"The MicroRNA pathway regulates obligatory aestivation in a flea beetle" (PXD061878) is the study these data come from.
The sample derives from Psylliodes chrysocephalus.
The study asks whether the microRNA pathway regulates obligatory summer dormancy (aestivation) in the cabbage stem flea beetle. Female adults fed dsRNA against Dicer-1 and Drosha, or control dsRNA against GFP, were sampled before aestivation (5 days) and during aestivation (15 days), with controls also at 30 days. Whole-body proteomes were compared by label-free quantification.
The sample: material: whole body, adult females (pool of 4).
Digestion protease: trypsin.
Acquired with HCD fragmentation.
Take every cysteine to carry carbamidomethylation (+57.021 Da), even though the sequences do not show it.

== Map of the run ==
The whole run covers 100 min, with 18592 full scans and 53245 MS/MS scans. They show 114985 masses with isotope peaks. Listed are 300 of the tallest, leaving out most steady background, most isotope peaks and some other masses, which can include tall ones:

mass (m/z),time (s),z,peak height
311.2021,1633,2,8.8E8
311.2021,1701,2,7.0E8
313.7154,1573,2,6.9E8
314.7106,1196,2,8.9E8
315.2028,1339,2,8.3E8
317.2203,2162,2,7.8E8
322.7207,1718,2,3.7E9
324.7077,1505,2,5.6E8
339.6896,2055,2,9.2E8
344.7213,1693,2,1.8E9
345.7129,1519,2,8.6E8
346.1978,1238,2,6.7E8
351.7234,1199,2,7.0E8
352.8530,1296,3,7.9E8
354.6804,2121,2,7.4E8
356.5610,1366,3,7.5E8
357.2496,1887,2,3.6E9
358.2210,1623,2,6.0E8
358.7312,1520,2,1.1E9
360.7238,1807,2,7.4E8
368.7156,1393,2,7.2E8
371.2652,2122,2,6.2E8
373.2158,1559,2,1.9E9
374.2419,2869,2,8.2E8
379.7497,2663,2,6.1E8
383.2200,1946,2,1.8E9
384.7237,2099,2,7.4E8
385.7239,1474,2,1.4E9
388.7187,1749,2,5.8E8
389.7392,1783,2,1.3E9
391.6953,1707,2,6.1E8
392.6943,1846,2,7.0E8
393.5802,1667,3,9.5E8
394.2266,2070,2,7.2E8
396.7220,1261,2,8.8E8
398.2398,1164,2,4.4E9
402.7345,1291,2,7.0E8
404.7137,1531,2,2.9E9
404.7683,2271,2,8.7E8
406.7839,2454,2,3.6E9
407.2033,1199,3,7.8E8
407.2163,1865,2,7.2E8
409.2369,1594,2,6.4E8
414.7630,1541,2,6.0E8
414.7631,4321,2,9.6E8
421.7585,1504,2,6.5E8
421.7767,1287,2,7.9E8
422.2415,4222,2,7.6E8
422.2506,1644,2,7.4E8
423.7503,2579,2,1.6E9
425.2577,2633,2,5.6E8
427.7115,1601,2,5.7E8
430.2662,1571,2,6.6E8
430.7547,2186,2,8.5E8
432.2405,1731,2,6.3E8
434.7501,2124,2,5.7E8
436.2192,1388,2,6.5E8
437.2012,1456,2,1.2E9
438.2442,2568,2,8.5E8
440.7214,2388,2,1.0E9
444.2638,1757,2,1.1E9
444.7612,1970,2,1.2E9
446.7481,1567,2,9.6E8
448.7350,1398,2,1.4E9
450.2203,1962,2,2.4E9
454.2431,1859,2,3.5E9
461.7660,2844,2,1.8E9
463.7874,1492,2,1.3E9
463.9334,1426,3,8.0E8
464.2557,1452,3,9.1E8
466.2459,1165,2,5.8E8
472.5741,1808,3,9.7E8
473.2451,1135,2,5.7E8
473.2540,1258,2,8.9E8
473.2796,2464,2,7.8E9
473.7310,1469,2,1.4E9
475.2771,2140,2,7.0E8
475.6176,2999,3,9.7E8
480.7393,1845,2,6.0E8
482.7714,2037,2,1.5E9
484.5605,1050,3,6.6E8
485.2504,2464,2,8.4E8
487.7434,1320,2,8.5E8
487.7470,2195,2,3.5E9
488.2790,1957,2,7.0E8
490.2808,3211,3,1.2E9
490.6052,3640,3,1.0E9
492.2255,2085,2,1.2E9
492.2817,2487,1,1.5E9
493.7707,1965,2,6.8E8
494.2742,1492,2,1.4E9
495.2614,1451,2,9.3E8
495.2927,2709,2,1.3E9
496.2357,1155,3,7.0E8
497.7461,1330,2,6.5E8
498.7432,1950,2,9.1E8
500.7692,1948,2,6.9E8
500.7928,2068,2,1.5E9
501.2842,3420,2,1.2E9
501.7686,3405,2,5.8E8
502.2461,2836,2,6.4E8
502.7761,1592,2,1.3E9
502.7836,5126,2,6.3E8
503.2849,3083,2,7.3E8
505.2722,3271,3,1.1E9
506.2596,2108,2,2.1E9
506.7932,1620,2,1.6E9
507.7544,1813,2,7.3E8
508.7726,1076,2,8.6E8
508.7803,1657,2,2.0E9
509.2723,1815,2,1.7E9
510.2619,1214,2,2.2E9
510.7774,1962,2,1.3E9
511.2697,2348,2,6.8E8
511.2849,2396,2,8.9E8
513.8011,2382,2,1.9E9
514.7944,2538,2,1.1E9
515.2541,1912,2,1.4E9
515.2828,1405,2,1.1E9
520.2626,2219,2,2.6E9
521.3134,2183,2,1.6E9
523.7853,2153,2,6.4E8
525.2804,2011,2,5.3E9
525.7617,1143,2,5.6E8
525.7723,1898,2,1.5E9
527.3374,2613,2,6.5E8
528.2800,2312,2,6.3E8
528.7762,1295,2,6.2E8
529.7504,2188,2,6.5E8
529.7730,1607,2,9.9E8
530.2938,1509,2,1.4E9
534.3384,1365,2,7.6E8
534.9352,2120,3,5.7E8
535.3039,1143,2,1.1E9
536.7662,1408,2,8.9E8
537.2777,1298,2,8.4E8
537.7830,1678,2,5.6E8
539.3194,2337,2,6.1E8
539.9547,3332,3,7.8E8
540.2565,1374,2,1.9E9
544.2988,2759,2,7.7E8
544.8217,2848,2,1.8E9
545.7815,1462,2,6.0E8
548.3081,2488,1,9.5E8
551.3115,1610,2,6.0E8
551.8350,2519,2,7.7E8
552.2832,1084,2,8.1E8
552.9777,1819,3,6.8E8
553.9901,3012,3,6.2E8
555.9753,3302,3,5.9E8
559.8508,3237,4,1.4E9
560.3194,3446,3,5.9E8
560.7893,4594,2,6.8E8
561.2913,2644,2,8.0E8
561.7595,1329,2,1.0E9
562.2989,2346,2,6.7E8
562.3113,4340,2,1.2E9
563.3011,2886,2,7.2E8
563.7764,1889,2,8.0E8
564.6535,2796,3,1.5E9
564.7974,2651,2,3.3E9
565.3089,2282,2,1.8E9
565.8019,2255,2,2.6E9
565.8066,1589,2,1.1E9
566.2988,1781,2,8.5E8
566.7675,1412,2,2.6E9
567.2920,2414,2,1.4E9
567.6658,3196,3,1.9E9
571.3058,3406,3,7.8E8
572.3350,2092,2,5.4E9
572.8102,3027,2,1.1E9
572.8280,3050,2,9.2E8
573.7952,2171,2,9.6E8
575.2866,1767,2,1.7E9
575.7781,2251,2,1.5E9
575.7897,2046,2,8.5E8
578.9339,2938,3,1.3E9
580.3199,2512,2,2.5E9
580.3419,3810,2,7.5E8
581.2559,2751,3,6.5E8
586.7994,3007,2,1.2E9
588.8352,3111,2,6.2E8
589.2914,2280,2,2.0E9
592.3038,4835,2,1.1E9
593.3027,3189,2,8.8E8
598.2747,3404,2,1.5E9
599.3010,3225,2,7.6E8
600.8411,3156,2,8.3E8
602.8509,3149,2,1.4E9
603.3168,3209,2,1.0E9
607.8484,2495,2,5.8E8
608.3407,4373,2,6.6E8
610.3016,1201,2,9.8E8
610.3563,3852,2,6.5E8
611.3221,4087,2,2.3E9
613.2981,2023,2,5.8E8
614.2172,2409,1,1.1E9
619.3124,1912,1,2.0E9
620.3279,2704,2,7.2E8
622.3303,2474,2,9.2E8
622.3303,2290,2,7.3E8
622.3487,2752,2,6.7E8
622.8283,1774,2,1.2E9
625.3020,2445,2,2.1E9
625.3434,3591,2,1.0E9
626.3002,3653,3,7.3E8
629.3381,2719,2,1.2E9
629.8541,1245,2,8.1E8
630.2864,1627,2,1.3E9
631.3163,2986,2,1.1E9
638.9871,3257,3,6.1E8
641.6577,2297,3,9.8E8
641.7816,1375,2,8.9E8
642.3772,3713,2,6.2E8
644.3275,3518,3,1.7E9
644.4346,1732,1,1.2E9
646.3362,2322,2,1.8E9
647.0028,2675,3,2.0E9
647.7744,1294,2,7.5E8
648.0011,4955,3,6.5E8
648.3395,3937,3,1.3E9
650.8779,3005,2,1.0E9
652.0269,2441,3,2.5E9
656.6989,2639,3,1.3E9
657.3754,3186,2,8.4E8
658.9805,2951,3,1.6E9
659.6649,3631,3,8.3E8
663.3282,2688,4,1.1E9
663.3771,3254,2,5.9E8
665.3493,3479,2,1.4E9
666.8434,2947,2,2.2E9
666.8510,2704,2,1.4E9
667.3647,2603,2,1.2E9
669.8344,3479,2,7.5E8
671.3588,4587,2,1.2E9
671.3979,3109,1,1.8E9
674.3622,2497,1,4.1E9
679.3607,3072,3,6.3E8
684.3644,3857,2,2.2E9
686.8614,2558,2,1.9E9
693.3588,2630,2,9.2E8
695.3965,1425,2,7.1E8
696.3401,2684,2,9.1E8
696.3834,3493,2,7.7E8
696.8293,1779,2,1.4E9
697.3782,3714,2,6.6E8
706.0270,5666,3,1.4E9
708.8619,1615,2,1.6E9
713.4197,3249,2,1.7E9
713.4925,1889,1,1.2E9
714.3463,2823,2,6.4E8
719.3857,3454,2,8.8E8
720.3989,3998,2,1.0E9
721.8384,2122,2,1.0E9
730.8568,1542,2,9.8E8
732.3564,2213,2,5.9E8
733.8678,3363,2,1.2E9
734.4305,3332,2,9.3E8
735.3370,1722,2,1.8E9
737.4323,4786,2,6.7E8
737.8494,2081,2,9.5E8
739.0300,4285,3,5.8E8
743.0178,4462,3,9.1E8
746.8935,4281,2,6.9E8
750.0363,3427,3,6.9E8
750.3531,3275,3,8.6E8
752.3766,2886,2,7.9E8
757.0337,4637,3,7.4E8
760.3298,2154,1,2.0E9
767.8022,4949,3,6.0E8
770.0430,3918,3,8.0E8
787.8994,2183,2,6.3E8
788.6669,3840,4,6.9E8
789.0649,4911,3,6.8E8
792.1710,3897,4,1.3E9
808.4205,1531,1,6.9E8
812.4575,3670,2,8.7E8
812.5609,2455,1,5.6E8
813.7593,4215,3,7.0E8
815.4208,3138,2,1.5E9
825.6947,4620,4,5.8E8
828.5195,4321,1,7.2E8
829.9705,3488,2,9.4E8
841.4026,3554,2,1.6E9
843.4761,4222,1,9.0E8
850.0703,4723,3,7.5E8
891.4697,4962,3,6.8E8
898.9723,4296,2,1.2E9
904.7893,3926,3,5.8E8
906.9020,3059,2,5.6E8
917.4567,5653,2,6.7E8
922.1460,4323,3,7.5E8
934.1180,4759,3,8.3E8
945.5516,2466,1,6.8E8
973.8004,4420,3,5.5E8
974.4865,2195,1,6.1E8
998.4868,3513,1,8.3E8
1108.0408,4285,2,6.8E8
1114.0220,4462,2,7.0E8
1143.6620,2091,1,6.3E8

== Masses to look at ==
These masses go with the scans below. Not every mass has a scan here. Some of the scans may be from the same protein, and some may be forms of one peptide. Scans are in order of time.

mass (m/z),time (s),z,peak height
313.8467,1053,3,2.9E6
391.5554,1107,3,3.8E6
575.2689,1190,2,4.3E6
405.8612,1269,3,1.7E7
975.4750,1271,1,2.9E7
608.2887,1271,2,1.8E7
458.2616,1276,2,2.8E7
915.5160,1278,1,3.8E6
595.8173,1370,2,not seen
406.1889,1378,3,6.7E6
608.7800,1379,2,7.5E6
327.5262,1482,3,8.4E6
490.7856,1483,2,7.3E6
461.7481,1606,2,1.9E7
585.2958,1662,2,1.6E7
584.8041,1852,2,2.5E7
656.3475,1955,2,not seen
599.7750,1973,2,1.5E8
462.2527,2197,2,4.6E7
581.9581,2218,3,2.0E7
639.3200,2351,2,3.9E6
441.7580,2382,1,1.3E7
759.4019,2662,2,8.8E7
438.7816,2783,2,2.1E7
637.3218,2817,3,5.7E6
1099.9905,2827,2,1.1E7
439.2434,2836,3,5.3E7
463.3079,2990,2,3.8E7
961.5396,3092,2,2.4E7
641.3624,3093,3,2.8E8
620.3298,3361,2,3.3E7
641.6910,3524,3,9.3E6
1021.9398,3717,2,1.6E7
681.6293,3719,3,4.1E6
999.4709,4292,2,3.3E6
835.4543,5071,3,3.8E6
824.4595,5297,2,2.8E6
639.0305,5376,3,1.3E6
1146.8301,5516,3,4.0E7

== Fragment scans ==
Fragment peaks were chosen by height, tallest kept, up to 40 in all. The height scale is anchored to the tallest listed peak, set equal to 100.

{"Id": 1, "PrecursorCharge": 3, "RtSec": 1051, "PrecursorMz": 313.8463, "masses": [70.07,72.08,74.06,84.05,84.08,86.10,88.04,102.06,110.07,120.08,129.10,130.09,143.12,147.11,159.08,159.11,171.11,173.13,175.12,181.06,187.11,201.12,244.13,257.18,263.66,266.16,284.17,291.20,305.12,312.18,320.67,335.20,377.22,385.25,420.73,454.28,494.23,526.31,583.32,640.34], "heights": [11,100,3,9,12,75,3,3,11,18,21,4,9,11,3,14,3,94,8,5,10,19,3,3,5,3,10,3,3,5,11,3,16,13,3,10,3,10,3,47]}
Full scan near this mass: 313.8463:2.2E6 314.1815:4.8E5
Peak identities: imm(V) 72.08, y1^2+ 74.06, imm(E-H2O) 84.05, imm(K-NH3) 84.08, imm(L/I) 86.10, imm(E) 102.06, imm(H) 110.07, y1-H2O 129.10, y1-NH3 130.09, internal LG-CO 143.12, y1 147.11, a2 159.11, internal LG 171.11, internal SL-CO 173.13, b2 187.11, internal SL 201.12, y2-H2O 266.16, y2 284.17, y6^2+ 320.67, y7^2+ 377.22, y8^2+ 420.73, y4 454.28, y5 583.32, y6 640.34
Leading candidate: VSLGEGIHK, probability 99%
Source protein: Serpin domain-containing protein (PSYICH_LOCUS10733, A0A9P0GI92)

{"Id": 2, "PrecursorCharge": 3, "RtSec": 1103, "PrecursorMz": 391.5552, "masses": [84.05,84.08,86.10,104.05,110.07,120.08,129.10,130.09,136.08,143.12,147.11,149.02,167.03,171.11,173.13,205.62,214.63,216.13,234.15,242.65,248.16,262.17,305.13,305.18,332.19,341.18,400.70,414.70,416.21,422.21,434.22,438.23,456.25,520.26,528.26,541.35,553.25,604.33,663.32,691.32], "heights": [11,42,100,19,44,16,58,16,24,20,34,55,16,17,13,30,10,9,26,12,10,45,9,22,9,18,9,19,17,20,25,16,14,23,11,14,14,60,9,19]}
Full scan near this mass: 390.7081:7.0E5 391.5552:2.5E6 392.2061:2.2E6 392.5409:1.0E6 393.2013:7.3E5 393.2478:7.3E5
Peak identities: imm(E-H2O) 84.05, imm(K-NH3) 84.08, imm(L/I) 86.10, y1-H2O 129.10, y1-NH3 130.09, y1 147.11, y2-H2O 216.13, y2 234.15, y3 305.18, b3-H2O 341.18, y4-H2O 416.21, y4 434.22, b4-H2O 438.23, b4 456.25, y6 604.33
Leading candidate: EKTPIGLEASK, probability 99%
Source protein: GTP:AMP phosphotransferase, mitochondrial (Adk3, A0A9P0CI29)

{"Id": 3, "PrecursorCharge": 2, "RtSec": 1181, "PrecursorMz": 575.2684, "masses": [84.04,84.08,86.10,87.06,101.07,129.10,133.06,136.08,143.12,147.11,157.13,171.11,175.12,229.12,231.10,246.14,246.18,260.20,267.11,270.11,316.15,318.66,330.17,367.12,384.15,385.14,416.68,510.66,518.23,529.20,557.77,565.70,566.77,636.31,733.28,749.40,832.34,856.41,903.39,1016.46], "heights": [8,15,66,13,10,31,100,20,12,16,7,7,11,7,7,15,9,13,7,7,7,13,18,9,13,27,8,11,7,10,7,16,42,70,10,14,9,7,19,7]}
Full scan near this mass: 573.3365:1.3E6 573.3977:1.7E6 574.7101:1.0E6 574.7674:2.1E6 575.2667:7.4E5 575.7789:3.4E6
Peak identities: imm(E-H2O) 84.04, imm(N) 87.06, imm(Q) 101.07, y1 175.12
Leading candidate: TVTQCNEAAR, probability 30% or something unlisted, probability 70%

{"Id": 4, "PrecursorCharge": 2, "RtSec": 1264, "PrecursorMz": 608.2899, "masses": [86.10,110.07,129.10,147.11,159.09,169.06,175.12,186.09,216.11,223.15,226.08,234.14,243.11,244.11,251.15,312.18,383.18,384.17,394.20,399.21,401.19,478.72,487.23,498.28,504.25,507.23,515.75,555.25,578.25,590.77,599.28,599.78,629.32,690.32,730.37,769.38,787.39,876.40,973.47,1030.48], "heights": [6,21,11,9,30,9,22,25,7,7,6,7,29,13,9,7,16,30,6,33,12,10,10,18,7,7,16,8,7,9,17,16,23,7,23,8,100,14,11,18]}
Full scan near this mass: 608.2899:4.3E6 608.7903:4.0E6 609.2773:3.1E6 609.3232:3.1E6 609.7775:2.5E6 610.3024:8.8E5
Peak identities: imm(H) 110.07, imm(W) 159.09, b2-NH3 169.06, y1 175.12, b2 186.09, internal GW-CO 216.11, b3-NH3 226.08, b3 243.11, internal GW 244.11, y2 312.18, y7^2+ 394.20, y3 399.21, y8-NH3^2+ 478.72, y8^2+ 487.23, y4 498.28, y9-NH3^2+ 507.23, y9^2+ 515.75, precursor-H2O^2+ 599.28, precursor-NH3^2+ 599.78, y5 629.32, y6 730.37, y7-H2O 769.38, y7 787.39, y8 973.47, y9 1030.48
Leading candidate: ANGWGTMVSHR, probability 99%
Source protein: Enolase (PSYICH_LOCUS12029, A0A9P0GK15)

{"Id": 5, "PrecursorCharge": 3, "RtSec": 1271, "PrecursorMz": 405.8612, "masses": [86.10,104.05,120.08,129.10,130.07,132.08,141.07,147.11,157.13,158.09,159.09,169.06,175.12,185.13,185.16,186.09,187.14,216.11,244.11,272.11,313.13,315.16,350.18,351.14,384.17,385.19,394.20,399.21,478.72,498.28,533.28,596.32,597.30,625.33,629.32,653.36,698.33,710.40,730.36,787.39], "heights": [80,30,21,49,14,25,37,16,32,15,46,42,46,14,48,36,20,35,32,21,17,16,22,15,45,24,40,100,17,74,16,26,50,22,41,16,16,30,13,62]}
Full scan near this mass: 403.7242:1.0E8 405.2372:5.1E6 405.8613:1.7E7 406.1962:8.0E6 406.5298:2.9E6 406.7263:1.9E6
Same neutral mass as scan 4, in a different charge state and at about the same time. Shared peaks include scan 4's b2, y1, y3, y4, y5, y6, y7 and y7^2+.
Peak identities: imm(M) 104.05, a2 158.09, imm(W) 159.09, b2-NH3 169.06, y1 175.12, b2 186.09, internal GW-CO 216.11, internal GW 244.11, y5^2+ 315.16, y7-H2O^2+ 385.19, y7^2+ 394.20, y3 399.21, y8-NH3^2+ 478.72, y4 498.28, y5 629.32, y6 730.36, y7 787.39
Leading candidate: ANGWGTMVSHR, probability 99%
Source protein: Enolase (PSYICH_LOCUS12029, A0A9P0GK15)

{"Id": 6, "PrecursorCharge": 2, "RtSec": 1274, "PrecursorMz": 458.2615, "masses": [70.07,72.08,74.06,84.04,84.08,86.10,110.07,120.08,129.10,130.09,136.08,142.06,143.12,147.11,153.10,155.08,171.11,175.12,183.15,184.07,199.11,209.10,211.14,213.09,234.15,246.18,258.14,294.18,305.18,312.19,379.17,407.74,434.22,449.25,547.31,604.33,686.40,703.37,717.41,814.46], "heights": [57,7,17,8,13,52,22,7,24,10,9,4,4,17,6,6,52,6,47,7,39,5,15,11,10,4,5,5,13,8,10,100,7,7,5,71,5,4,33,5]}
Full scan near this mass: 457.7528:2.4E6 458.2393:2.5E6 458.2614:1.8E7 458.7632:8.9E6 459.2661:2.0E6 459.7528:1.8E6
Against scan 2, this peptide measures about 257.14 Da lighter. Shared peaks include scan 2's y1, y2, y3, y4 and y6. Shifted by that mass: that scan's b4 to 199.11 (b2 here).
Peak identities: imm(P) 70.07, a1 74.06, imm(E-H2O) 84.04, imm(K-NH3) 84.08, imm(L/I) 86.10, y1-H2O 129.10, y1-NH3 130.09, y1 147.11, a2 171.11, internal PI-CO 183.15, b2 199.11, y4-NH3^2+ 209.10, internal PI 211.14, y2 234.15, b3-H2O 294.18, y3 305.18, b3 312.19, y8^2+ 407.74, y4 434.22, precursor-H2O^2+ 449.25, y5 547.31, y6 604.33, y7 717.41, y8 814.46
Leading candidate: TPIGLEASK, probability 99%
Source protein: GTP:AMP phosphotransferase, mitochondrial (Adk3, A0A9P0CI29)

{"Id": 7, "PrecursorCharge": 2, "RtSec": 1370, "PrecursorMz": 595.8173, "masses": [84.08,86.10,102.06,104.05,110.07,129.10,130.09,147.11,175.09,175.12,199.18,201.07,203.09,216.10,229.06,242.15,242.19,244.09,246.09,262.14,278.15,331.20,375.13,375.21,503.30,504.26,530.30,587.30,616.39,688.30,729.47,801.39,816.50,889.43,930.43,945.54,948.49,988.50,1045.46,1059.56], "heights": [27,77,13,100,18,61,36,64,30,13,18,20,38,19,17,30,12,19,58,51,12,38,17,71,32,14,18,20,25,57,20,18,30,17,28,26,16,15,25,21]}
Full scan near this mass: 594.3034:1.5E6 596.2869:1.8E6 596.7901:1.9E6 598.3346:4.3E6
Peak identities: imm(K-NH3) 84.08, imm(L/I) 86.10, imm(E) 102.06, imm(M) 104.05, y1-H2O 129.10, y1-NH3 130.09, y1 147.11, internal NE-CO 216.10, b2-NH3 229.06, internal IK 242.19, internal NE 244.09, b2 246.09, y2 278.15, b3 375.13, y3 375.21, y4 503.30, y9^2+ 530.30, y5 616.39, y6 729.47, y7 816.50, y8 945.54
Leading candidate: MNESLIKPMK, probability 99%
Source protein: NADH-ubiquinone oxidoreductase chain 2 (nad2, A0A3G1GS42)

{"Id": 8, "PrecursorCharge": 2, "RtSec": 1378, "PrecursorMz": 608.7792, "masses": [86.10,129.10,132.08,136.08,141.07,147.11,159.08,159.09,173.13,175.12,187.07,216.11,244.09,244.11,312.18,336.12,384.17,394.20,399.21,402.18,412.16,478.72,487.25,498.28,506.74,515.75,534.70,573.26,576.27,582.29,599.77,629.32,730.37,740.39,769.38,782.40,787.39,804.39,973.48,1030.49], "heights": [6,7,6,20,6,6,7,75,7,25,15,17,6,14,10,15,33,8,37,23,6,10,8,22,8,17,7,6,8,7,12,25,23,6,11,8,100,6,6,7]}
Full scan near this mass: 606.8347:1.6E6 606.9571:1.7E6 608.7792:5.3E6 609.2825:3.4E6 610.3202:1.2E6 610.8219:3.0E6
Relative to scan 4, this peptide measures about 0.98 Da heavier. The peaks in common include that scan's y3, y4, y5, y6, y7, y7^2+, y9 and y9^2+. Moved by the same mass: scan 4's b2 to 187.07.
Peak identities: a2 159.08, imm(W) 159.09, y1 175.12, b2 187.07, internal GW-CO 216.11, internal GW 244.11, y2 312.18, y7^2+ 394.20, y3 399.21, internal GWGT 402.18, b4-H2O 412.16, y8-NH3^2+ 478.72, y4 498.28, y9-H2O^2+ 506.74, y9^2+ 515.75, y10^2+ 573.26, precursor-H2O^2+ 599.77, y5 629.32, y6 730.37, y7-H2O 769.38, y7 787.39, y9 1030.49
Leading candidate: AN[Deamidated]GWGTMVSHR, probability 99%
Source protein: Enolase (PSYICH_LOCUS12029, A0A9P0GK15)

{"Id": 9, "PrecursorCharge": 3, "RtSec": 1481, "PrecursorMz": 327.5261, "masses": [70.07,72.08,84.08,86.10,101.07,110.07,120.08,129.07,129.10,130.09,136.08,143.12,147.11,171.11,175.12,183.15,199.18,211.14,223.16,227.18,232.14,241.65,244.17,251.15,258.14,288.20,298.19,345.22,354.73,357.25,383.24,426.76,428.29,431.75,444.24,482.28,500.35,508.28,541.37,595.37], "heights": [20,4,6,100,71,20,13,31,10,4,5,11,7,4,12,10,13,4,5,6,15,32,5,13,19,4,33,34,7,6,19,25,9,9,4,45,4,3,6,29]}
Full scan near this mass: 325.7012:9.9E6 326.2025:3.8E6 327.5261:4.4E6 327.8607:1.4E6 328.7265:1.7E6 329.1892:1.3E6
Peak identities: imm(L/I) 86.10, a2 101.07, imm(H) 110.07, b2 129.07, internal GI-CO 143.12, internal GI 171.11, y1 175.12, internal IL-CO 199.18, internal LH-CO 223.16, internal IL 227.18, y2 232.14, y4^2+ 241.65, internal LH 251.15, internal SGI 258.14, y5^2+ 298.19, y3 345.22, y6^2+ 354.73, y7^2+ 383.24, y8^2+ 426.76, y4 482.28, y5 595.37
Leading candidate: GASGILHLGR, probability 99%
Source protein: EF-hand domain-containing protein (PSYICH_LOCUS6850, A0A9P0CST4)

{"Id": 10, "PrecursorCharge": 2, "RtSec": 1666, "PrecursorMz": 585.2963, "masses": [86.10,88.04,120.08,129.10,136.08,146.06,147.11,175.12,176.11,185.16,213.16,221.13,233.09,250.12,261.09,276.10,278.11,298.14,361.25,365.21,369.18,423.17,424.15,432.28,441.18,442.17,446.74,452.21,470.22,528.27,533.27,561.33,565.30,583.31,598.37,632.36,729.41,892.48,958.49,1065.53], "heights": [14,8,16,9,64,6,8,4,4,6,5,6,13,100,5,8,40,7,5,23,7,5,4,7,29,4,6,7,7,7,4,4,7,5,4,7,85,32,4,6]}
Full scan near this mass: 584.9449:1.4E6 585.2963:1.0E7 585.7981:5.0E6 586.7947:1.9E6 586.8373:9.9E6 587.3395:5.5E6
Peak identities: imm(L/I) 86.10, y1-H2O 129.10, imm(Y) 136.08, y1 147.11, a2 250.12, b2-NH3 261.09, b2 278.11, internal PAE 298.14, y3 361.25, y7^2+ 365.21, internal PAEA 369.18, b3-H2O 423.17, b3-NH3 424.15, y4 432.28, b3 441.18, y8^2+ 446.74, internal PAEAT 470.22, y5 561.33, internal PAEATL 583.31, y6 632.36, y7 729.41, y8 892.48
Leading candidate: NYYPAEATLK, probability 99%
Source protein: NADH-ubiquinone oxidoreductase chain 2 (nad2, A0A3G1GS42)

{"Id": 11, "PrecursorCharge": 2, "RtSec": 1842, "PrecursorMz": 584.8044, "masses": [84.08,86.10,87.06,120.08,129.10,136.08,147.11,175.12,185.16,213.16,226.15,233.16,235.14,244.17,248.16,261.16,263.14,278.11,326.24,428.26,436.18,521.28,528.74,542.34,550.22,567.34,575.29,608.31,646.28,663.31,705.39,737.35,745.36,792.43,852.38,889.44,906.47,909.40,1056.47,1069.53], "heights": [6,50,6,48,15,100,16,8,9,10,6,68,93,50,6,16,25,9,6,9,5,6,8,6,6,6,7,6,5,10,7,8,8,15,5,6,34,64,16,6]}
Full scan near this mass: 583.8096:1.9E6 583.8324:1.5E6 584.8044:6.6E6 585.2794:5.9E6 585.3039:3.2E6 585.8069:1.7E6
Peak identities: imm(K-NH3) 84.08, imm(L/I) 86.10, imm(N) 87.06, imm(F) 120.08, y1-H2O 129.10, imm(Y) 136.08, y1 147.11, y2-H2O 226.15, a2 235.14, y2 244.17, b2 263.14, internal YN 278.11, y6 705.39, y7 792.43, y8-NH3 889.44, y8 906.47, y9 1069.53
Leading candidate: VYNSSFNIPK, probability 99%
Source protein: GTP:AMP phosphotransferase, mitochondrial (Adk3, A0A9P0CI29)
Another precursor seems to contribute: LFGDESCITK, charge 2, m/z 585.28; its peaks: y2 248.16, b2 261.16, y5 608.31, y6 737.35, y7 852.38, y8 909.40, y9 1056.47

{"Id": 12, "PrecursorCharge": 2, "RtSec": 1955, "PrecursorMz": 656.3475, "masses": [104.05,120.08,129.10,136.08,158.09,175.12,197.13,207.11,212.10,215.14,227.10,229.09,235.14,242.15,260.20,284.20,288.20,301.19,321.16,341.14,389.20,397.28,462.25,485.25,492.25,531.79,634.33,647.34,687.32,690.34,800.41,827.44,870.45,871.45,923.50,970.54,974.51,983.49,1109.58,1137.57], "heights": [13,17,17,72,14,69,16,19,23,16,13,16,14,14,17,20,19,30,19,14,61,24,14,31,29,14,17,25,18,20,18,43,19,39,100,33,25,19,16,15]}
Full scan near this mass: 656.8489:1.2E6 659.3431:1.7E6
Peak identities: imm(M) 104.05, imm(F) 120.08, imm(Y) 136.08, y1-NH3 158.09, y1 175.12, internal PV 197.13, y2-NH3 321.16, b3 389.20, y7^2+ 462.25, y3 485.25, y8-NH3^2+ 531.79, precursor-H2O^2+ 647.34, b7 827.44, y7 923.50, b8 974.51, a9 1109.58, b9 1137.57
Leading candidate: MTRPVIEFYR, probability 90%
Source protein: GTP:AMP phosphotransferase, mitochondrial (Adk3, A0A9P0CI29)

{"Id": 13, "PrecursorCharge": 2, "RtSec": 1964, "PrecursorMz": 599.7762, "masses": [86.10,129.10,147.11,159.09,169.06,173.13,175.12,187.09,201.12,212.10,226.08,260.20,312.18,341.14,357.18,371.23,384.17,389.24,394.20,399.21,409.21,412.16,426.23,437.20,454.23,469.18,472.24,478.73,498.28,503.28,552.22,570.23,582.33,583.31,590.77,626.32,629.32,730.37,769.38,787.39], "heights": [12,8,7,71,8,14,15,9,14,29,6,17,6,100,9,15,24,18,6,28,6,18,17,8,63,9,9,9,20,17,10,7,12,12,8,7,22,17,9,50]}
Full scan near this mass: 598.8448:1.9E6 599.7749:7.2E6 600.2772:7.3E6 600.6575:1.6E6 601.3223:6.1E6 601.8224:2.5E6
Relative to scan 5, the neutral mass is about 17.02 Da lighter. Recurring here: that scan's y1, y3, y4, y5, y6, y7 and y7^2+. Moved by the same mass: that scan's b2 to 169.06.
Peak identities: imm(W) 159.09, b2 169.06, y1 175.12, b3 226.08, y2 312.18, y6-NH3^2+ 357.18, a4 384.17, y7^2+ 394.20, y3 399.21, b4 412.16, b5 469.18, y8-NH3^2+ 478.73, y4 498.28, b6-H2O 552.22, b6 570.23, precursor-H2O^2+ 590.77, y5 629.32, y6 730.37, y7-H2O 769.38, y7 787.39
Leading candidate: AN[Ammonia-loss]GWGTMVSHR, probability 70% or something unlisted, probability 30%
Source protein: Enolase (PSYICH_LOCUS12029, A0A9P0GK15), if the peptide is right

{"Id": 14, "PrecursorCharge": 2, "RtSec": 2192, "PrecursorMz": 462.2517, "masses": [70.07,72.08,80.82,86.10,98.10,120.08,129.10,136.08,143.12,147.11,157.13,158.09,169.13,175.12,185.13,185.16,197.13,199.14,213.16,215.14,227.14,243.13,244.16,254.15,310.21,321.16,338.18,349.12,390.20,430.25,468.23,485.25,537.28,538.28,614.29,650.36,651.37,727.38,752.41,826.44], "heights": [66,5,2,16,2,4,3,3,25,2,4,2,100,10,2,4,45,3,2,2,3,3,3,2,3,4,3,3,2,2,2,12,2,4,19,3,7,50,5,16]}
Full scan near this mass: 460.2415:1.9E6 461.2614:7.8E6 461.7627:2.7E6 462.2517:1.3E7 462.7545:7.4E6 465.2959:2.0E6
Peak identities: imm(P) 70.07, imm(V) 72.08, imm(L/I) 86.10, imm(F) 120.08, imm(Y) 136.08, y1-NH3 158.09, a2 169.13, y1 175.12, internal VI-CO 185.16, b2 197.13, internal VI 213.16, internal IE-CO 215.14, internal IE 243.13, b3 310.21, y2-NH3 321.16, y2 338.18, internal IEF 390.20, y3-NH3 468.23, y3 485.25, y4 614.29, y5 727.38, y6 826.44
Leading candidate: PVIEFYR, probability 99%
Source protein: GTP:AMP phosphotransferase, mitochondrial (Adk3, A0A9P0CI29)

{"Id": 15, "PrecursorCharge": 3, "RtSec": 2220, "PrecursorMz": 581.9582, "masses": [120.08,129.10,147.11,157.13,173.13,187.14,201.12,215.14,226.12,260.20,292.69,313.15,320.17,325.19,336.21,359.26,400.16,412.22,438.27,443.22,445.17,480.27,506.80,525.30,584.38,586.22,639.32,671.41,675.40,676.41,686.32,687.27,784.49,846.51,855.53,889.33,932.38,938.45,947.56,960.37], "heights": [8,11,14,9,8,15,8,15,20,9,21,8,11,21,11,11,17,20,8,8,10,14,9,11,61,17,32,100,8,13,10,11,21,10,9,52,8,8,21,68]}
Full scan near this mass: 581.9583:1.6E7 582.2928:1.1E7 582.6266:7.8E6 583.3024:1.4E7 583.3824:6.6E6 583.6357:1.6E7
Peak identities: imm(F) 120.08, y1-H2O 129.10, y1 147.11, internal IS-CO 173.13, internal IS 201.12, internal PQ 226.12, y2 260.20, y5^2+ 292.69, internal SPQ 313.15, internal PQV 325.19, y6^2+ 336.21, y3 359.26, b3 400.16, internal SPQV 412.22, internal PQVL 438.27, b8^2+ 445.17, y5 584.38, b5 586.22, y6 671.41, b6 687.27, y7 784.49, y8 855.53, b8 889.33, a9 932.38, b9 960.37
Leading candidate: DFHGETSDAISPQVLK, probability 99%
Source protein: GTP:AMP phosphotransferase, mitochondrial (Adk3, A0A9P0CI29)

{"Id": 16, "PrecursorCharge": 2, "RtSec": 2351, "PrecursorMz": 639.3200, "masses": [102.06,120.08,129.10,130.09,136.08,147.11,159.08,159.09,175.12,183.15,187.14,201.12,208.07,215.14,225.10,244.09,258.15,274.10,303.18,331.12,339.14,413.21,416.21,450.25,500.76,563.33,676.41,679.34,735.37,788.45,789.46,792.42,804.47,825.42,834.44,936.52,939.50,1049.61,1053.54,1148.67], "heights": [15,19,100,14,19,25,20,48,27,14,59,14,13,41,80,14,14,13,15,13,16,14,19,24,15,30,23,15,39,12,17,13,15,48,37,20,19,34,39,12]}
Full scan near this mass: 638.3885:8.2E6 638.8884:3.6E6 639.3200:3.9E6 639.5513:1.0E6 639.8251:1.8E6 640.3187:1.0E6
Peak identities: y1-H2O 129.10, y1-NH3 130.09, y1 147.11, b2 159.08, b3 274.10, b4 331.12, y6 735.37, y7 834.44
Leading candidate: TGDGLVTMDQLK, probability 90%
Source protein: EF-hand domain-containing protein (PSYICH_LOCUS6850, A0A9P0CST4)

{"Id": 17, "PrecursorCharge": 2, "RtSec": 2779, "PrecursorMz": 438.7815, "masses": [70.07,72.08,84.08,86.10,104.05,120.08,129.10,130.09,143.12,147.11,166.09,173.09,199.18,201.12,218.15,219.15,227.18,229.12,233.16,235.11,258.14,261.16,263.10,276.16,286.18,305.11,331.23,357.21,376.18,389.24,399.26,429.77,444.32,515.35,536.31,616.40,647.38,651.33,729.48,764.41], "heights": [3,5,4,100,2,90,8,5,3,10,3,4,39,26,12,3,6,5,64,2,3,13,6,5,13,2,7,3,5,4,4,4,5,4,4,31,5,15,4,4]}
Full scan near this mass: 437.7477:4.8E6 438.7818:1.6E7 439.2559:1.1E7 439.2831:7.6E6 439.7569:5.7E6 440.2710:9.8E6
Peak identities: imm(K-NH3) 84.08, imm(L/I) 86.10, imm(F) 120.08, y1-H2O 129.10, y1-NH3 130.09, y1 147.11, internal TA 173.09, y2-NH3 201.12, y2 218.15, a2 233.16, b2 261.16, internal LTA 286.18, y3 331.23, internal LTAL 399.26, precursor-H2O^2+ 429.77, y4 444.32, y5 515.35, y6 616.40, y7 729.48
Leading candidate: FLTALLAK, probability 99%
Source protein: Serpin domain-containing protein (PSYICH_LOCUS10733, A0A9P0GI92)
Another precursor seems to contribute: LIDFLEK, charge 2, m/z 439.26; its peaks: b2 227.18, y2 276.16, y3 389.24, y4 536.31, y5 651.33, y6 764.41

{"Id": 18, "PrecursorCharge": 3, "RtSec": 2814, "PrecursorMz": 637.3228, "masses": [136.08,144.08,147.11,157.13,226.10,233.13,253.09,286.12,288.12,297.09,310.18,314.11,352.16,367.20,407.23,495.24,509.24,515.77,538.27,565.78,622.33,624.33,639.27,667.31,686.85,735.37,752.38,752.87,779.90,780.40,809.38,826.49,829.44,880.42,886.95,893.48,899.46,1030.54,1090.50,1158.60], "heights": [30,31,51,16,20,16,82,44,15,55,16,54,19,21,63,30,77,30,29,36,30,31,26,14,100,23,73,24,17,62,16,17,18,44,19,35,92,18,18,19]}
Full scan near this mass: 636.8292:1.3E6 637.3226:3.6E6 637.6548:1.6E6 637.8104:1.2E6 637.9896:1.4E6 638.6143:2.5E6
Peak identities: imm(Y) 136.08, y1 147.11, b2 253.09, internal SEA 288.12, y2 310.18, b3 352.16, y3 407.23, b10^2+ 509.24, y8^2+ 515.77, y4 538.27, b11^2+ 565.78, b12^2+ 622.33, b6 639.27, y5 667.31, b13^2+ 686.85, y14^2+ 779.90, y6 780.40, b8 809.38, y15^2+ 829.44, b9 880.42, y16^2+ 886.95, y7 893.48, y8 1030.54, y10 1158.60
Leading candidate: HDVSEALGAHILEMPYK, probability 99%
Source protein: Serpin domain-containing protein (PSYICH_LOCUS10733, A0A9P0GI92)

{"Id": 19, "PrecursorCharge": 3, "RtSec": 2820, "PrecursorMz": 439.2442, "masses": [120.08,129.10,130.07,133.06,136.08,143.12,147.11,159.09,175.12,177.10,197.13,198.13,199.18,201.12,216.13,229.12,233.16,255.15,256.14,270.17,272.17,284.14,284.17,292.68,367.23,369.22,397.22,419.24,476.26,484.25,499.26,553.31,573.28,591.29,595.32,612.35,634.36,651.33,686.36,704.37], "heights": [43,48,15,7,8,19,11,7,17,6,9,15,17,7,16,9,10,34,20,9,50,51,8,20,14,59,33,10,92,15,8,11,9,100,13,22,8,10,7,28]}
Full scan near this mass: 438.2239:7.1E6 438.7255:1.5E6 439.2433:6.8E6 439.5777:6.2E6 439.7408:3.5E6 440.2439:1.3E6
Peak identities: imm(F) 120.08, imm(W) 159.09, y1 175.12, b2-H2O 198.13, internal LD-CO 201.12, b2 216.13, internal LD 229.12, y2-NH3 255.15, internal PW-CO 256.14, y2 272.17, internal PW 284.14, internal PWL 397.22, y3 419.24, y4 476.26, b4 499.26, y5-H2O 573.28, y5 591.29, b5-NH3 595.32, b5 612.35, y6-H2O 686.36, y6 704.37
Leading candidate: SKPWLLDGFPR, probability 99%
Source protein: GTP:AMP phosphotransferase, mitochondrial (Adk3, A0A9P0CI29)

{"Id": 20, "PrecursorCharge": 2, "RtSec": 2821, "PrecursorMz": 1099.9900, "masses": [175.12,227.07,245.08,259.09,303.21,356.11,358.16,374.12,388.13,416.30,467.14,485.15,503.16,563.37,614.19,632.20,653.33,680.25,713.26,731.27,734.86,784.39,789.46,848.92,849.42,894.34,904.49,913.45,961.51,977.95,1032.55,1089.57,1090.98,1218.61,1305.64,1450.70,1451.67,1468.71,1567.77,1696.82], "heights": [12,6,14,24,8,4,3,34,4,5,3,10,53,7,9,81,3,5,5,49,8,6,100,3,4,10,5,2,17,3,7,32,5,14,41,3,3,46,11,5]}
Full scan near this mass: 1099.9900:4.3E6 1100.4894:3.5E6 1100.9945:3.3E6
Peak identities: y1 175.12, b2-H2O 227.07, b2 245.08, internal EE 259.09, y2 303.21, b3-H2O 356.11, internal EEV 358.16, b3 374.12, internal EEE 388.13, y3 416.30, b4-H2O 485.15, b4 503.16, y4 563.37, b5-H2O 614.19, b5 632.20, y12^2+ 653.33, b6-H2O 713.26, b6 731.27, y13^2+ 734.86, y14^2+ 784.39, y6 789.46, b7 894.34, y7 904.49, y8 961.51, y17^2+ 977.95, y9 1032.55, y10 1089.57, precursor-H2O^2+ 1090.98, y11 1218.61, y12 1305.64, y13-H2O 1450.70, y13-NH3 1451.67, y13 1468.71, y14 1567.77, y15 1696.82
Leading candidate: [Acetyl]-SDEEEVYSEGAGDPEFIKR, probability 99%
Source protein: Troponin T (PSYICH_LOCUS3557, A0A9P0CL13)

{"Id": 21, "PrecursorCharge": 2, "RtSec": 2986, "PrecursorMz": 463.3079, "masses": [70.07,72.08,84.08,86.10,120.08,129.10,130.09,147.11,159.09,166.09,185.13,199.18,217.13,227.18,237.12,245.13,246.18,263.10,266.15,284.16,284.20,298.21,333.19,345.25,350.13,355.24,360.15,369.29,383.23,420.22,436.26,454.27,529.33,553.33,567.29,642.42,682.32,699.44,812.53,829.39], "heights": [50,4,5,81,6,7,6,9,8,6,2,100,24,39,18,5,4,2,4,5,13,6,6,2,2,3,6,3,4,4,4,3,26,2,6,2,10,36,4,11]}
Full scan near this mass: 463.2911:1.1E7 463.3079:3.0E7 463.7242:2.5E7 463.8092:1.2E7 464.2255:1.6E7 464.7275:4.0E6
Peak identities: imm(P) 70.07, imm(V) 72.08, imm(K-NH3) 84.08, imm(L/I) 86.10, y1-H2O 129.10, y1-NH3 130.09, y1 147.11, a2 199.18, b2 227.18, y2 246.18, internal PSV-H2O 266.15, internal PSV 284.16, b3 284.20, y3 345.25, internal PSVV 383.23, y5 529.33, y6 642.42, y7 699.44, y8 812.53
Leading candidate: LLGLPSVVK, probability 99%
Source protein: Androgen-dependent TFPI-regulating protein (PSYICH_LOCUS3189, A0A9P0CLR0)

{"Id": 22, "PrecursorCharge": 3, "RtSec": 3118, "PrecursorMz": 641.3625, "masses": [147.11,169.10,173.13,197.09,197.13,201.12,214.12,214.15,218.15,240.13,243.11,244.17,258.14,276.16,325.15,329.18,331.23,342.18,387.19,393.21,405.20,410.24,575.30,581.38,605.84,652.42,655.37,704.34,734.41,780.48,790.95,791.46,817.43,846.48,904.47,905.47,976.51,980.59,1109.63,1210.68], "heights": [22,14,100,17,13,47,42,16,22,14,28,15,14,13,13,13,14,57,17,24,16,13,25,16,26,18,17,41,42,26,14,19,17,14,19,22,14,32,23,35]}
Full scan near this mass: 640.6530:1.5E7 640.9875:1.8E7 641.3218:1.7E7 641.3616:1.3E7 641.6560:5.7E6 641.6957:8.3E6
Peak identities: y1 147.11, b2-NH3 197.09, y2-NH3 201.12, b2 214.12, y2 218.15, internal GTV-H2O 240.13, internal NQ 243.11, internal GTV 258.14, b3-NH3 325.15, internal SIQ 329.18, y3 331.23, b3 342.18, y5 581.38, y11^2+ 605.84, y6 652.42, y12^2+ 655.37, y14^2+ 734.41, y7 780.48, y15^2+ 790.95, y15^2+ isotope 791.46, y9 980.59, y10 1109.63, y11 1210.68
Leading candidate: VNQIGTVTESIQAHLLAK, probability 99%
Source protein: Enolase (PSYICH_LOCUS12029, A0A9P0GK15)

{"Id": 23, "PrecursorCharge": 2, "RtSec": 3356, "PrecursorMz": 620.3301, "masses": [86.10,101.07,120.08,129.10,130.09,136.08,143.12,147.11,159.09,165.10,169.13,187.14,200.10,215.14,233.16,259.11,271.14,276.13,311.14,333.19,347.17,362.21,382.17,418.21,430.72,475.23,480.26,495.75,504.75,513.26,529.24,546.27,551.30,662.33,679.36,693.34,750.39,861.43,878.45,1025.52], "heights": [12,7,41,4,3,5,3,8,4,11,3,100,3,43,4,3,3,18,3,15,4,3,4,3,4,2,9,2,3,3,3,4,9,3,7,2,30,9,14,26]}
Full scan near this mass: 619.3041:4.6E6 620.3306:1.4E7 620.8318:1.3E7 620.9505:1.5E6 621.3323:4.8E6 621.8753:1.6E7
Peak identities: imm(L/I) 86.10, imm(Q) 101.07, imm(F) 120.08, y1-H2O 129.10, y1-NH3 130.09, y1 147.11, imm(W) 159.09, a2 187.14, internal QA 200.10, b2 215.14, internal AQA 271.14, internal FQ 276.13, y2 333.19, internal FQA 347.17, b3 362.21, internal AQAF 418.21, internal FQAQ 475.23, y3 480.26, y8-NH3^2+ 504.75, y8^2+ 513.26, y4 551.30, y5-NH3 662.33, y5 679.36, y6 750.39, y7-NH3 861.43, y7 878.45, y8 1025.52
Leading candidate: TLFQAQAFWK, probability 99%
Source protein: GTP:AMP phosphotransferase, mitochondrial (Adk3, A0A9P0CI29)

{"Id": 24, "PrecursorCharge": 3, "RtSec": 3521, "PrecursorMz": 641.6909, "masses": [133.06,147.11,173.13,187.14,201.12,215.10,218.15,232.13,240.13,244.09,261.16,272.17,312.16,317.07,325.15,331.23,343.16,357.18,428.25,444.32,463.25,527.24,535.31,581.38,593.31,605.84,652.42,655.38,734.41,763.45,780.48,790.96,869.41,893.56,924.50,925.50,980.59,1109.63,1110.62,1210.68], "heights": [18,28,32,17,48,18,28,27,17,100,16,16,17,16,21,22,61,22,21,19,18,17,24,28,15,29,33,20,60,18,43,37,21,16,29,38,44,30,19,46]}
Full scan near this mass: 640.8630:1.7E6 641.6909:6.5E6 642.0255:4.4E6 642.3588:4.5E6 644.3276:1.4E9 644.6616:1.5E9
Against scan 22, the neutral mass is about 0.99 Da heavier. Recurring here: that scan's y7, y9, y10, y11, y11^2+, y12^2+, y14^2+ and y15^2+. Moved by the same mass: that scan's b2 to 215.10, b3 to 343.16.
Peak identities: y1 147.11, y2-NH3 201.12, b2 215.10, y2 218.15, internal N[Deamidated]Q 244.09, b3-H2O 325.15, y3 331.23, b3 343.16, internal N[Deamidated]QI 357.18, y4 444.32, y5 581.38, y11^2+ 605.84, y6 652.42, y12^2+ 655.38, y14^2+ 734.41, y7-NH3 763.45, y7 780.48, y15^2+ 790.96, y8 893.56, y9 980.59, y10 1109.63, y11 1210.68
Leading candidate: VN[Deamidated]QIGTVTESIQAHLLAK, probability 98%
Source protein: Enolase (PSYICH_LOCUS12029, A0A9P0GK15)

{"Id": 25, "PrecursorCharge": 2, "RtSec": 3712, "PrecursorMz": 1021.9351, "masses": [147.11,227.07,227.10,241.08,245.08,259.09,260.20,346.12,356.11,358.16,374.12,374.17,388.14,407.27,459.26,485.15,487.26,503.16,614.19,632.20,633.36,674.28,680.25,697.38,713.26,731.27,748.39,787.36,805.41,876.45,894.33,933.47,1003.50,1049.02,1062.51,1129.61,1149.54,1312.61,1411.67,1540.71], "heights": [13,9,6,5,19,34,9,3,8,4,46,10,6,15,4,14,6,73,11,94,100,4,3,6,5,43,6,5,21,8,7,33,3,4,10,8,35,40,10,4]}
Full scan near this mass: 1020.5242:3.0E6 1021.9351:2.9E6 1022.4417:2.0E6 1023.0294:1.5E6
Against scan 20, the neutral mass is about 156.11 Da lighter. Shared peaks include scan 20's b2, b3, b4, b5, b6 and b7. Shifted by that mass: that scan's y3 to 260.20 (y2 here), y4 to 407.27 (y3 here), y6 to 633.36 (y5 here), y7 to 748.39 (y6 here), y8 to 805.41 (y7 here).
Peak identities: y1 147.11, b2-H2O 227.07, internal PE 227.10, internal EE-H2O 241.08, b2 245.08, internal EE 259.09, y2 260.20, a3 346.12, b3-H2O 356.11, internal EEV 358.16, b3 374.12, internal PEF 374.17, internal EEE 388.14, y3 407.27, b4-H2O 485.15, internal PEFI 487.26, b4 503.16, b5 632.20, y5 633.36, b6-H2O 713.26, b6 731.27, y6 748.39, y7 805.41, y8 876.45, b7 894.33, y9 933.47, y10 1062.51, y11 1149.54, y12 1312.61, y13 1411.67, y14 1540.71
Leading candidate: [Acetyl]-SDEEEVYSEGAGDPEFIK, probability 99%
Source protein: Troponin T (PSYICH_LOCUS3557, A0A9P0CL13)

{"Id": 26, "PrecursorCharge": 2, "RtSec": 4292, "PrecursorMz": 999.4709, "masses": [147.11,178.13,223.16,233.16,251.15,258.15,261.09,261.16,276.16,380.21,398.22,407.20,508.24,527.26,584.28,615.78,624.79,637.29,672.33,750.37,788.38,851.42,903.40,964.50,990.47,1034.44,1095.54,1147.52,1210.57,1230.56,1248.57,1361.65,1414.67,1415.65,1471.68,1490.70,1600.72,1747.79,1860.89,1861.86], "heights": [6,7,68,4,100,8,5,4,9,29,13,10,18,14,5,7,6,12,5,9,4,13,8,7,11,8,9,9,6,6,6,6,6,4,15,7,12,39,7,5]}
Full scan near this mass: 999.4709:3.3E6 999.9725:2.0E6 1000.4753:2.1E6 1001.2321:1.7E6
Peak identities: y1 147.11, a2 223.16, internal LF-CO 233.16, b2 251.15, y2-H2O 258.15, internal ME 261.09, internal LF 261.16, y2 276.16, b3-H2O 380.21, b3 398.22, y3 407.20, y4 508.24, b4 527.26, b5 584.28, b11-H2O^2+ 615.78, b11^2+ 624.79, y5 637.29, b12-H2O^2+ 672.33, y6 750.37, b7 788.38, y7 851.42, b8 903.40, y8 964.50, precursor-H2O^2+ 990.47, b9 1034.44, y9 1095.54, b10 1147.52, y10 1210.57, b11-H2O 1230.56, b11 1248.57, b12 1361.65, y12 1414.67, y13 1471.68, b13 1490.70, y14 1600.72, y15 1747.79, y16 1860.89
Leading candidate: HLFEGGFDMLTLETMEK, probability 99%
Source protein: Troponin T (PSYICH_LOCUS3557, A0A9P0CL13)

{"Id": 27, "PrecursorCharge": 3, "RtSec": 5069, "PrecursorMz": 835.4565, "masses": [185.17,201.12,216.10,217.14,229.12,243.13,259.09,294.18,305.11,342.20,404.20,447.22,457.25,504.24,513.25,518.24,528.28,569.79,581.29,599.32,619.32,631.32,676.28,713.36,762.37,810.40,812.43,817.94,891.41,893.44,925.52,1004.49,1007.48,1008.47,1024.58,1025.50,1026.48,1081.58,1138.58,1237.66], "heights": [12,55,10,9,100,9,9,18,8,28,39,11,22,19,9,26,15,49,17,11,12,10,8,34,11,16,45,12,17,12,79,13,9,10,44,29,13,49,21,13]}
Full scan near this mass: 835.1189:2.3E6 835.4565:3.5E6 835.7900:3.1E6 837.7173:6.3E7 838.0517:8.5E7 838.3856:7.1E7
Peak identities: a2 201.12, internal TN 216.10, b2 229.12, y2 294.18, b3 342.20, y3 457.25, y4 528.28, internal PPGTID 581.29, y5 599.32, y6 713.36, y7 812.43, y8 925.52, y9 1024.58, y20^2+ 1081.58
Leading candidate: DLLPPGTIDTQTNLVLVNAAYFK isolated at M+1, probability 90%
Source protein: Serpin domain-containing protein (PSYICH_LOCUS10733, A0A9P0GI92)

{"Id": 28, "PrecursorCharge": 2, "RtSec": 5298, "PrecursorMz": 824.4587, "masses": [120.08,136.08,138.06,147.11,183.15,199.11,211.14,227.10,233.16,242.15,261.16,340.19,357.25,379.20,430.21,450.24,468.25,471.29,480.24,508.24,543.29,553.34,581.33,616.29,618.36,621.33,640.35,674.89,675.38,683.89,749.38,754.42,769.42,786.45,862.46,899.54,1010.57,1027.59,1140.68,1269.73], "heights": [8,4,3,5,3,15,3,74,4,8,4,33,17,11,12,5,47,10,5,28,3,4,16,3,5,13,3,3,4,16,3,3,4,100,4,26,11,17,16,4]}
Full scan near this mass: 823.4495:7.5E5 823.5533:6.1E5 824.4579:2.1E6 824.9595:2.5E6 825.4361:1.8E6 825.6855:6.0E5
Peak identities: imm(F) 120.08, y1 147.11, internal IP-CO 183.15, internal PE-CO 199.11, internal IP 211.14, internal PE 227.10, internal LQ 242.15, internal IPE 340.19, y3 357.25, b4 379.20, internal PAFN 430.21, internal PELQ 468.25, y4 471.29, a5 480.24, b5 508.24, internal PELQI 581.33, y5 618.36, b6 621.33, internal PAFNPL 640.35, y12-H2O^2+ 674.89, y12-NH3^2+ 675.38, y12^2+ 683.89, b7 749.38, y7-NH3 769.42, y7 786.45, b8 862.46, y8 899.54, y9-NH3 1010.57, y9 1027.59, y10 1140.68, y11 1269.73
Leading candidate: [Gln->pyro-Glu]-QGIPELQIPAFNPLK, probability 99%
Source protein: Uncharacterized protein (PSYICH_LOCUS127, A0A9P0G6F8)

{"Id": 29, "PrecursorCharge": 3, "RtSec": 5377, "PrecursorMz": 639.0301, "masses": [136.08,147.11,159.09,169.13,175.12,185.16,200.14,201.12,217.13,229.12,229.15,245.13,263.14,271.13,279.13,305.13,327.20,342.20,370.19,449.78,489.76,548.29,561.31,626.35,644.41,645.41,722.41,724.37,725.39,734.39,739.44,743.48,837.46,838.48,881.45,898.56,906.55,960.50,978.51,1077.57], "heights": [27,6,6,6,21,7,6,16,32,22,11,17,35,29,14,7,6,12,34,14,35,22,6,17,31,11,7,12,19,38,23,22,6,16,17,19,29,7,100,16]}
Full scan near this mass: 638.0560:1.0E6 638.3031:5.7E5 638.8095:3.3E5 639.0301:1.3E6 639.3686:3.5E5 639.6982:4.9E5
Peak identities: y1 175.12, a2 201.12, internal PF-CO 217.13, b2 229.12, internal PF 245.13, internal VNL 327.20, b3 342.20, y8^2+ 489.76, y4 548.29, b6 626.35, b7-NH3 722.41, y6 734.39, b7 739.44, y7 881.45, y8-H2O 960.50, y8 978.51, y9 1077.57
Leading candidate: LDLAVNLVVPFSVIMER, probability 99%
Source protein: GTP:AMP phosphotransferase, mitochondrial (Adk3, A0A9P0CI29)

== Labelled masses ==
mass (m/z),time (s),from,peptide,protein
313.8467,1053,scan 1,VSLGEGIHK,Serpin domain-containing protein (A0A9P0GI92)
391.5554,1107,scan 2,EKTPIGLEASK,Adk3
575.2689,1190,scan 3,TVTQCNEAAR (only a guess),-
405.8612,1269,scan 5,ANGWGTMVSHR,Enolase (A0A9P0GK15)
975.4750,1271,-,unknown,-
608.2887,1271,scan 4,ANGWGTMVSHR,Enolase (A0A9P0GK15)
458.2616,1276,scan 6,TPIGLEASK,Adk3
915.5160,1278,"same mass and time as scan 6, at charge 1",TPIGLEASK,Adk3
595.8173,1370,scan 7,MNESLIKPMK,nad2
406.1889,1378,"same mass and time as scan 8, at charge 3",AN[Deamidated]GWGTMVSHR,Enolase (A0A9P0GK15)
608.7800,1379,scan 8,AN[Deamidated]GWGTMVSHR,Enolase (A0A9P0GK15)
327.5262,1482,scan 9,GASGILHLGR,EF-hand domain-containing protein (A0A9P0CST4)
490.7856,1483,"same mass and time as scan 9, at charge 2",GASGILHLGR,EF-hand domain-containing protein (A0A9P0CST4)
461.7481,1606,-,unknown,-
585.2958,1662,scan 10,NYYPAEATLK,nad2
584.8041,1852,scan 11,VYNSSFNIPK,Adk3
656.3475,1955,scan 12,MTRPVIEFYR,Adk3
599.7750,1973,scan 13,AN[Ammonia-loss]GWGTMVSHR (uncertain),"Enolase (A0A9P0GK15), if the peptide is right"
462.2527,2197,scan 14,PVIEFYR,Adk3
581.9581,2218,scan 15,DFHGETSDAISPQVLK,Adk3
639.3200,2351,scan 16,TGDGLVTMDQLK,EF-hand domain-containing protein (A0A9P0CST4)
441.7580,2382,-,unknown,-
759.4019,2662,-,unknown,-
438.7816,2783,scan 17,FLTALLAK,Serpin domain-containing protein (A0A9P0GI92)
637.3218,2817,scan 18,HDVSEALGAHILEMPYK,Serpin domain-containing protein (A0A9P0GI92)
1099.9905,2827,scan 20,[Acetyl]-SDEEEVYSEGAGDPEFIKR,Troponin T (A0A9P0CL13)
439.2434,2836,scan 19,SKPWLLDGFPR,Adk3
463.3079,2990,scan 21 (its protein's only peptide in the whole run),LLGLPSVVK,Androgen-dependent TFPI-regulating protein (A0A9P0CLR0) (rests on one peptide)
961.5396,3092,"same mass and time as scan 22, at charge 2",VNQIGTVTESIQAHLLAK,Enolase (A0A9P0GK15)
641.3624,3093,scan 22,VNQIGTVTESIQAHLLAK,Enolase (A0A9P0GK15)
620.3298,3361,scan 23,TLFQAQAFWK,Adk3
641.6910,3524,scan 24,VN[Deamidated]QIGTVTESIQAHLLAK,Enolase (A0A9P0GK15)
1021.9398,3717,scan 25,[Acetyl]-SDEEEVYSEGAGDPEFIK,Troponin T (A0A9P0CL13)
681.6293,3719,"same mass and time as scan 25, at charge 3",[Acetyl]-SDEEEVYSEGAGDPEFIK,Troponin T (A0A9P0CL13)
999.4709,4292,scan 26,HLFEGGFDMLTLETMEK,Troponin T (A0A9P0CL13)
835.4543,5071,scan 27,DLLPPGTIDTQTNLVLVNAAYFK isolated at M+1,Serpin domain-containing protein (A0A9P0GI92)
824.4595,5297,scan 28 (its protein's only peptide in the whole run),[Gln->pyro-Glu]-QGIPELQIPAFNPLK,Uncharacterized protein (A0A9P0G6F8) (rests on one peptide)
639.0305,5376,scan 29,LDLAVNLVVPFSVIMER,Adk3
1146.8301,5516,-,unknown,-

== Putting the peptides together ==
- Scans 1, 17, 18 and 27: 4 peptides of Serpin domain-containing protein (PSYICH_LOCUS10733, A0A9P0GI92). These scans cover residues 113-120, 182-204, 242-258 and 346-354 of its 417 residues.
- Scans 2, 6, 11, 12, 14, 15, 19, 23 and 29: 9 peptides of GTP:AMP phosphotransferase, mitochondrial (Adk3, A0A9P0CI29). These scans cover residues 45-55, 81-101, 105-121, 134-143, 176-185 and 192-207 of its 219 residues.
- Scans 4, 5, 8, 22 and 24: 2 peptides of Enolase (PSYICH_LOCUS12029, A0A9P0GK15). These scans cover residues 411-439 of its 499 residues. Scan 13 may belong here too.
- Scans 7 and 10: 2 peptides of NADH-ubiquinone oxidoreductase chain 2 (nad2, A0A3G1GS42). These scans cover residues 43-52 and 295-304 of its 331 residues.
- Scans 9 and 16: 2 peptides of EF-hand domain-containing protein (PSYICH_LOCUS6850, A0A9P0CST4). These scans cover residues 51-60 and 140-151 of its 222 residues.
- Scans 20, 25 and 26: 3 peptides of Troponin T (PSYICH_LOCUS3557, A0A9P0CL13). These scans cover residues 2-20 and 261-277 of its 361 residues.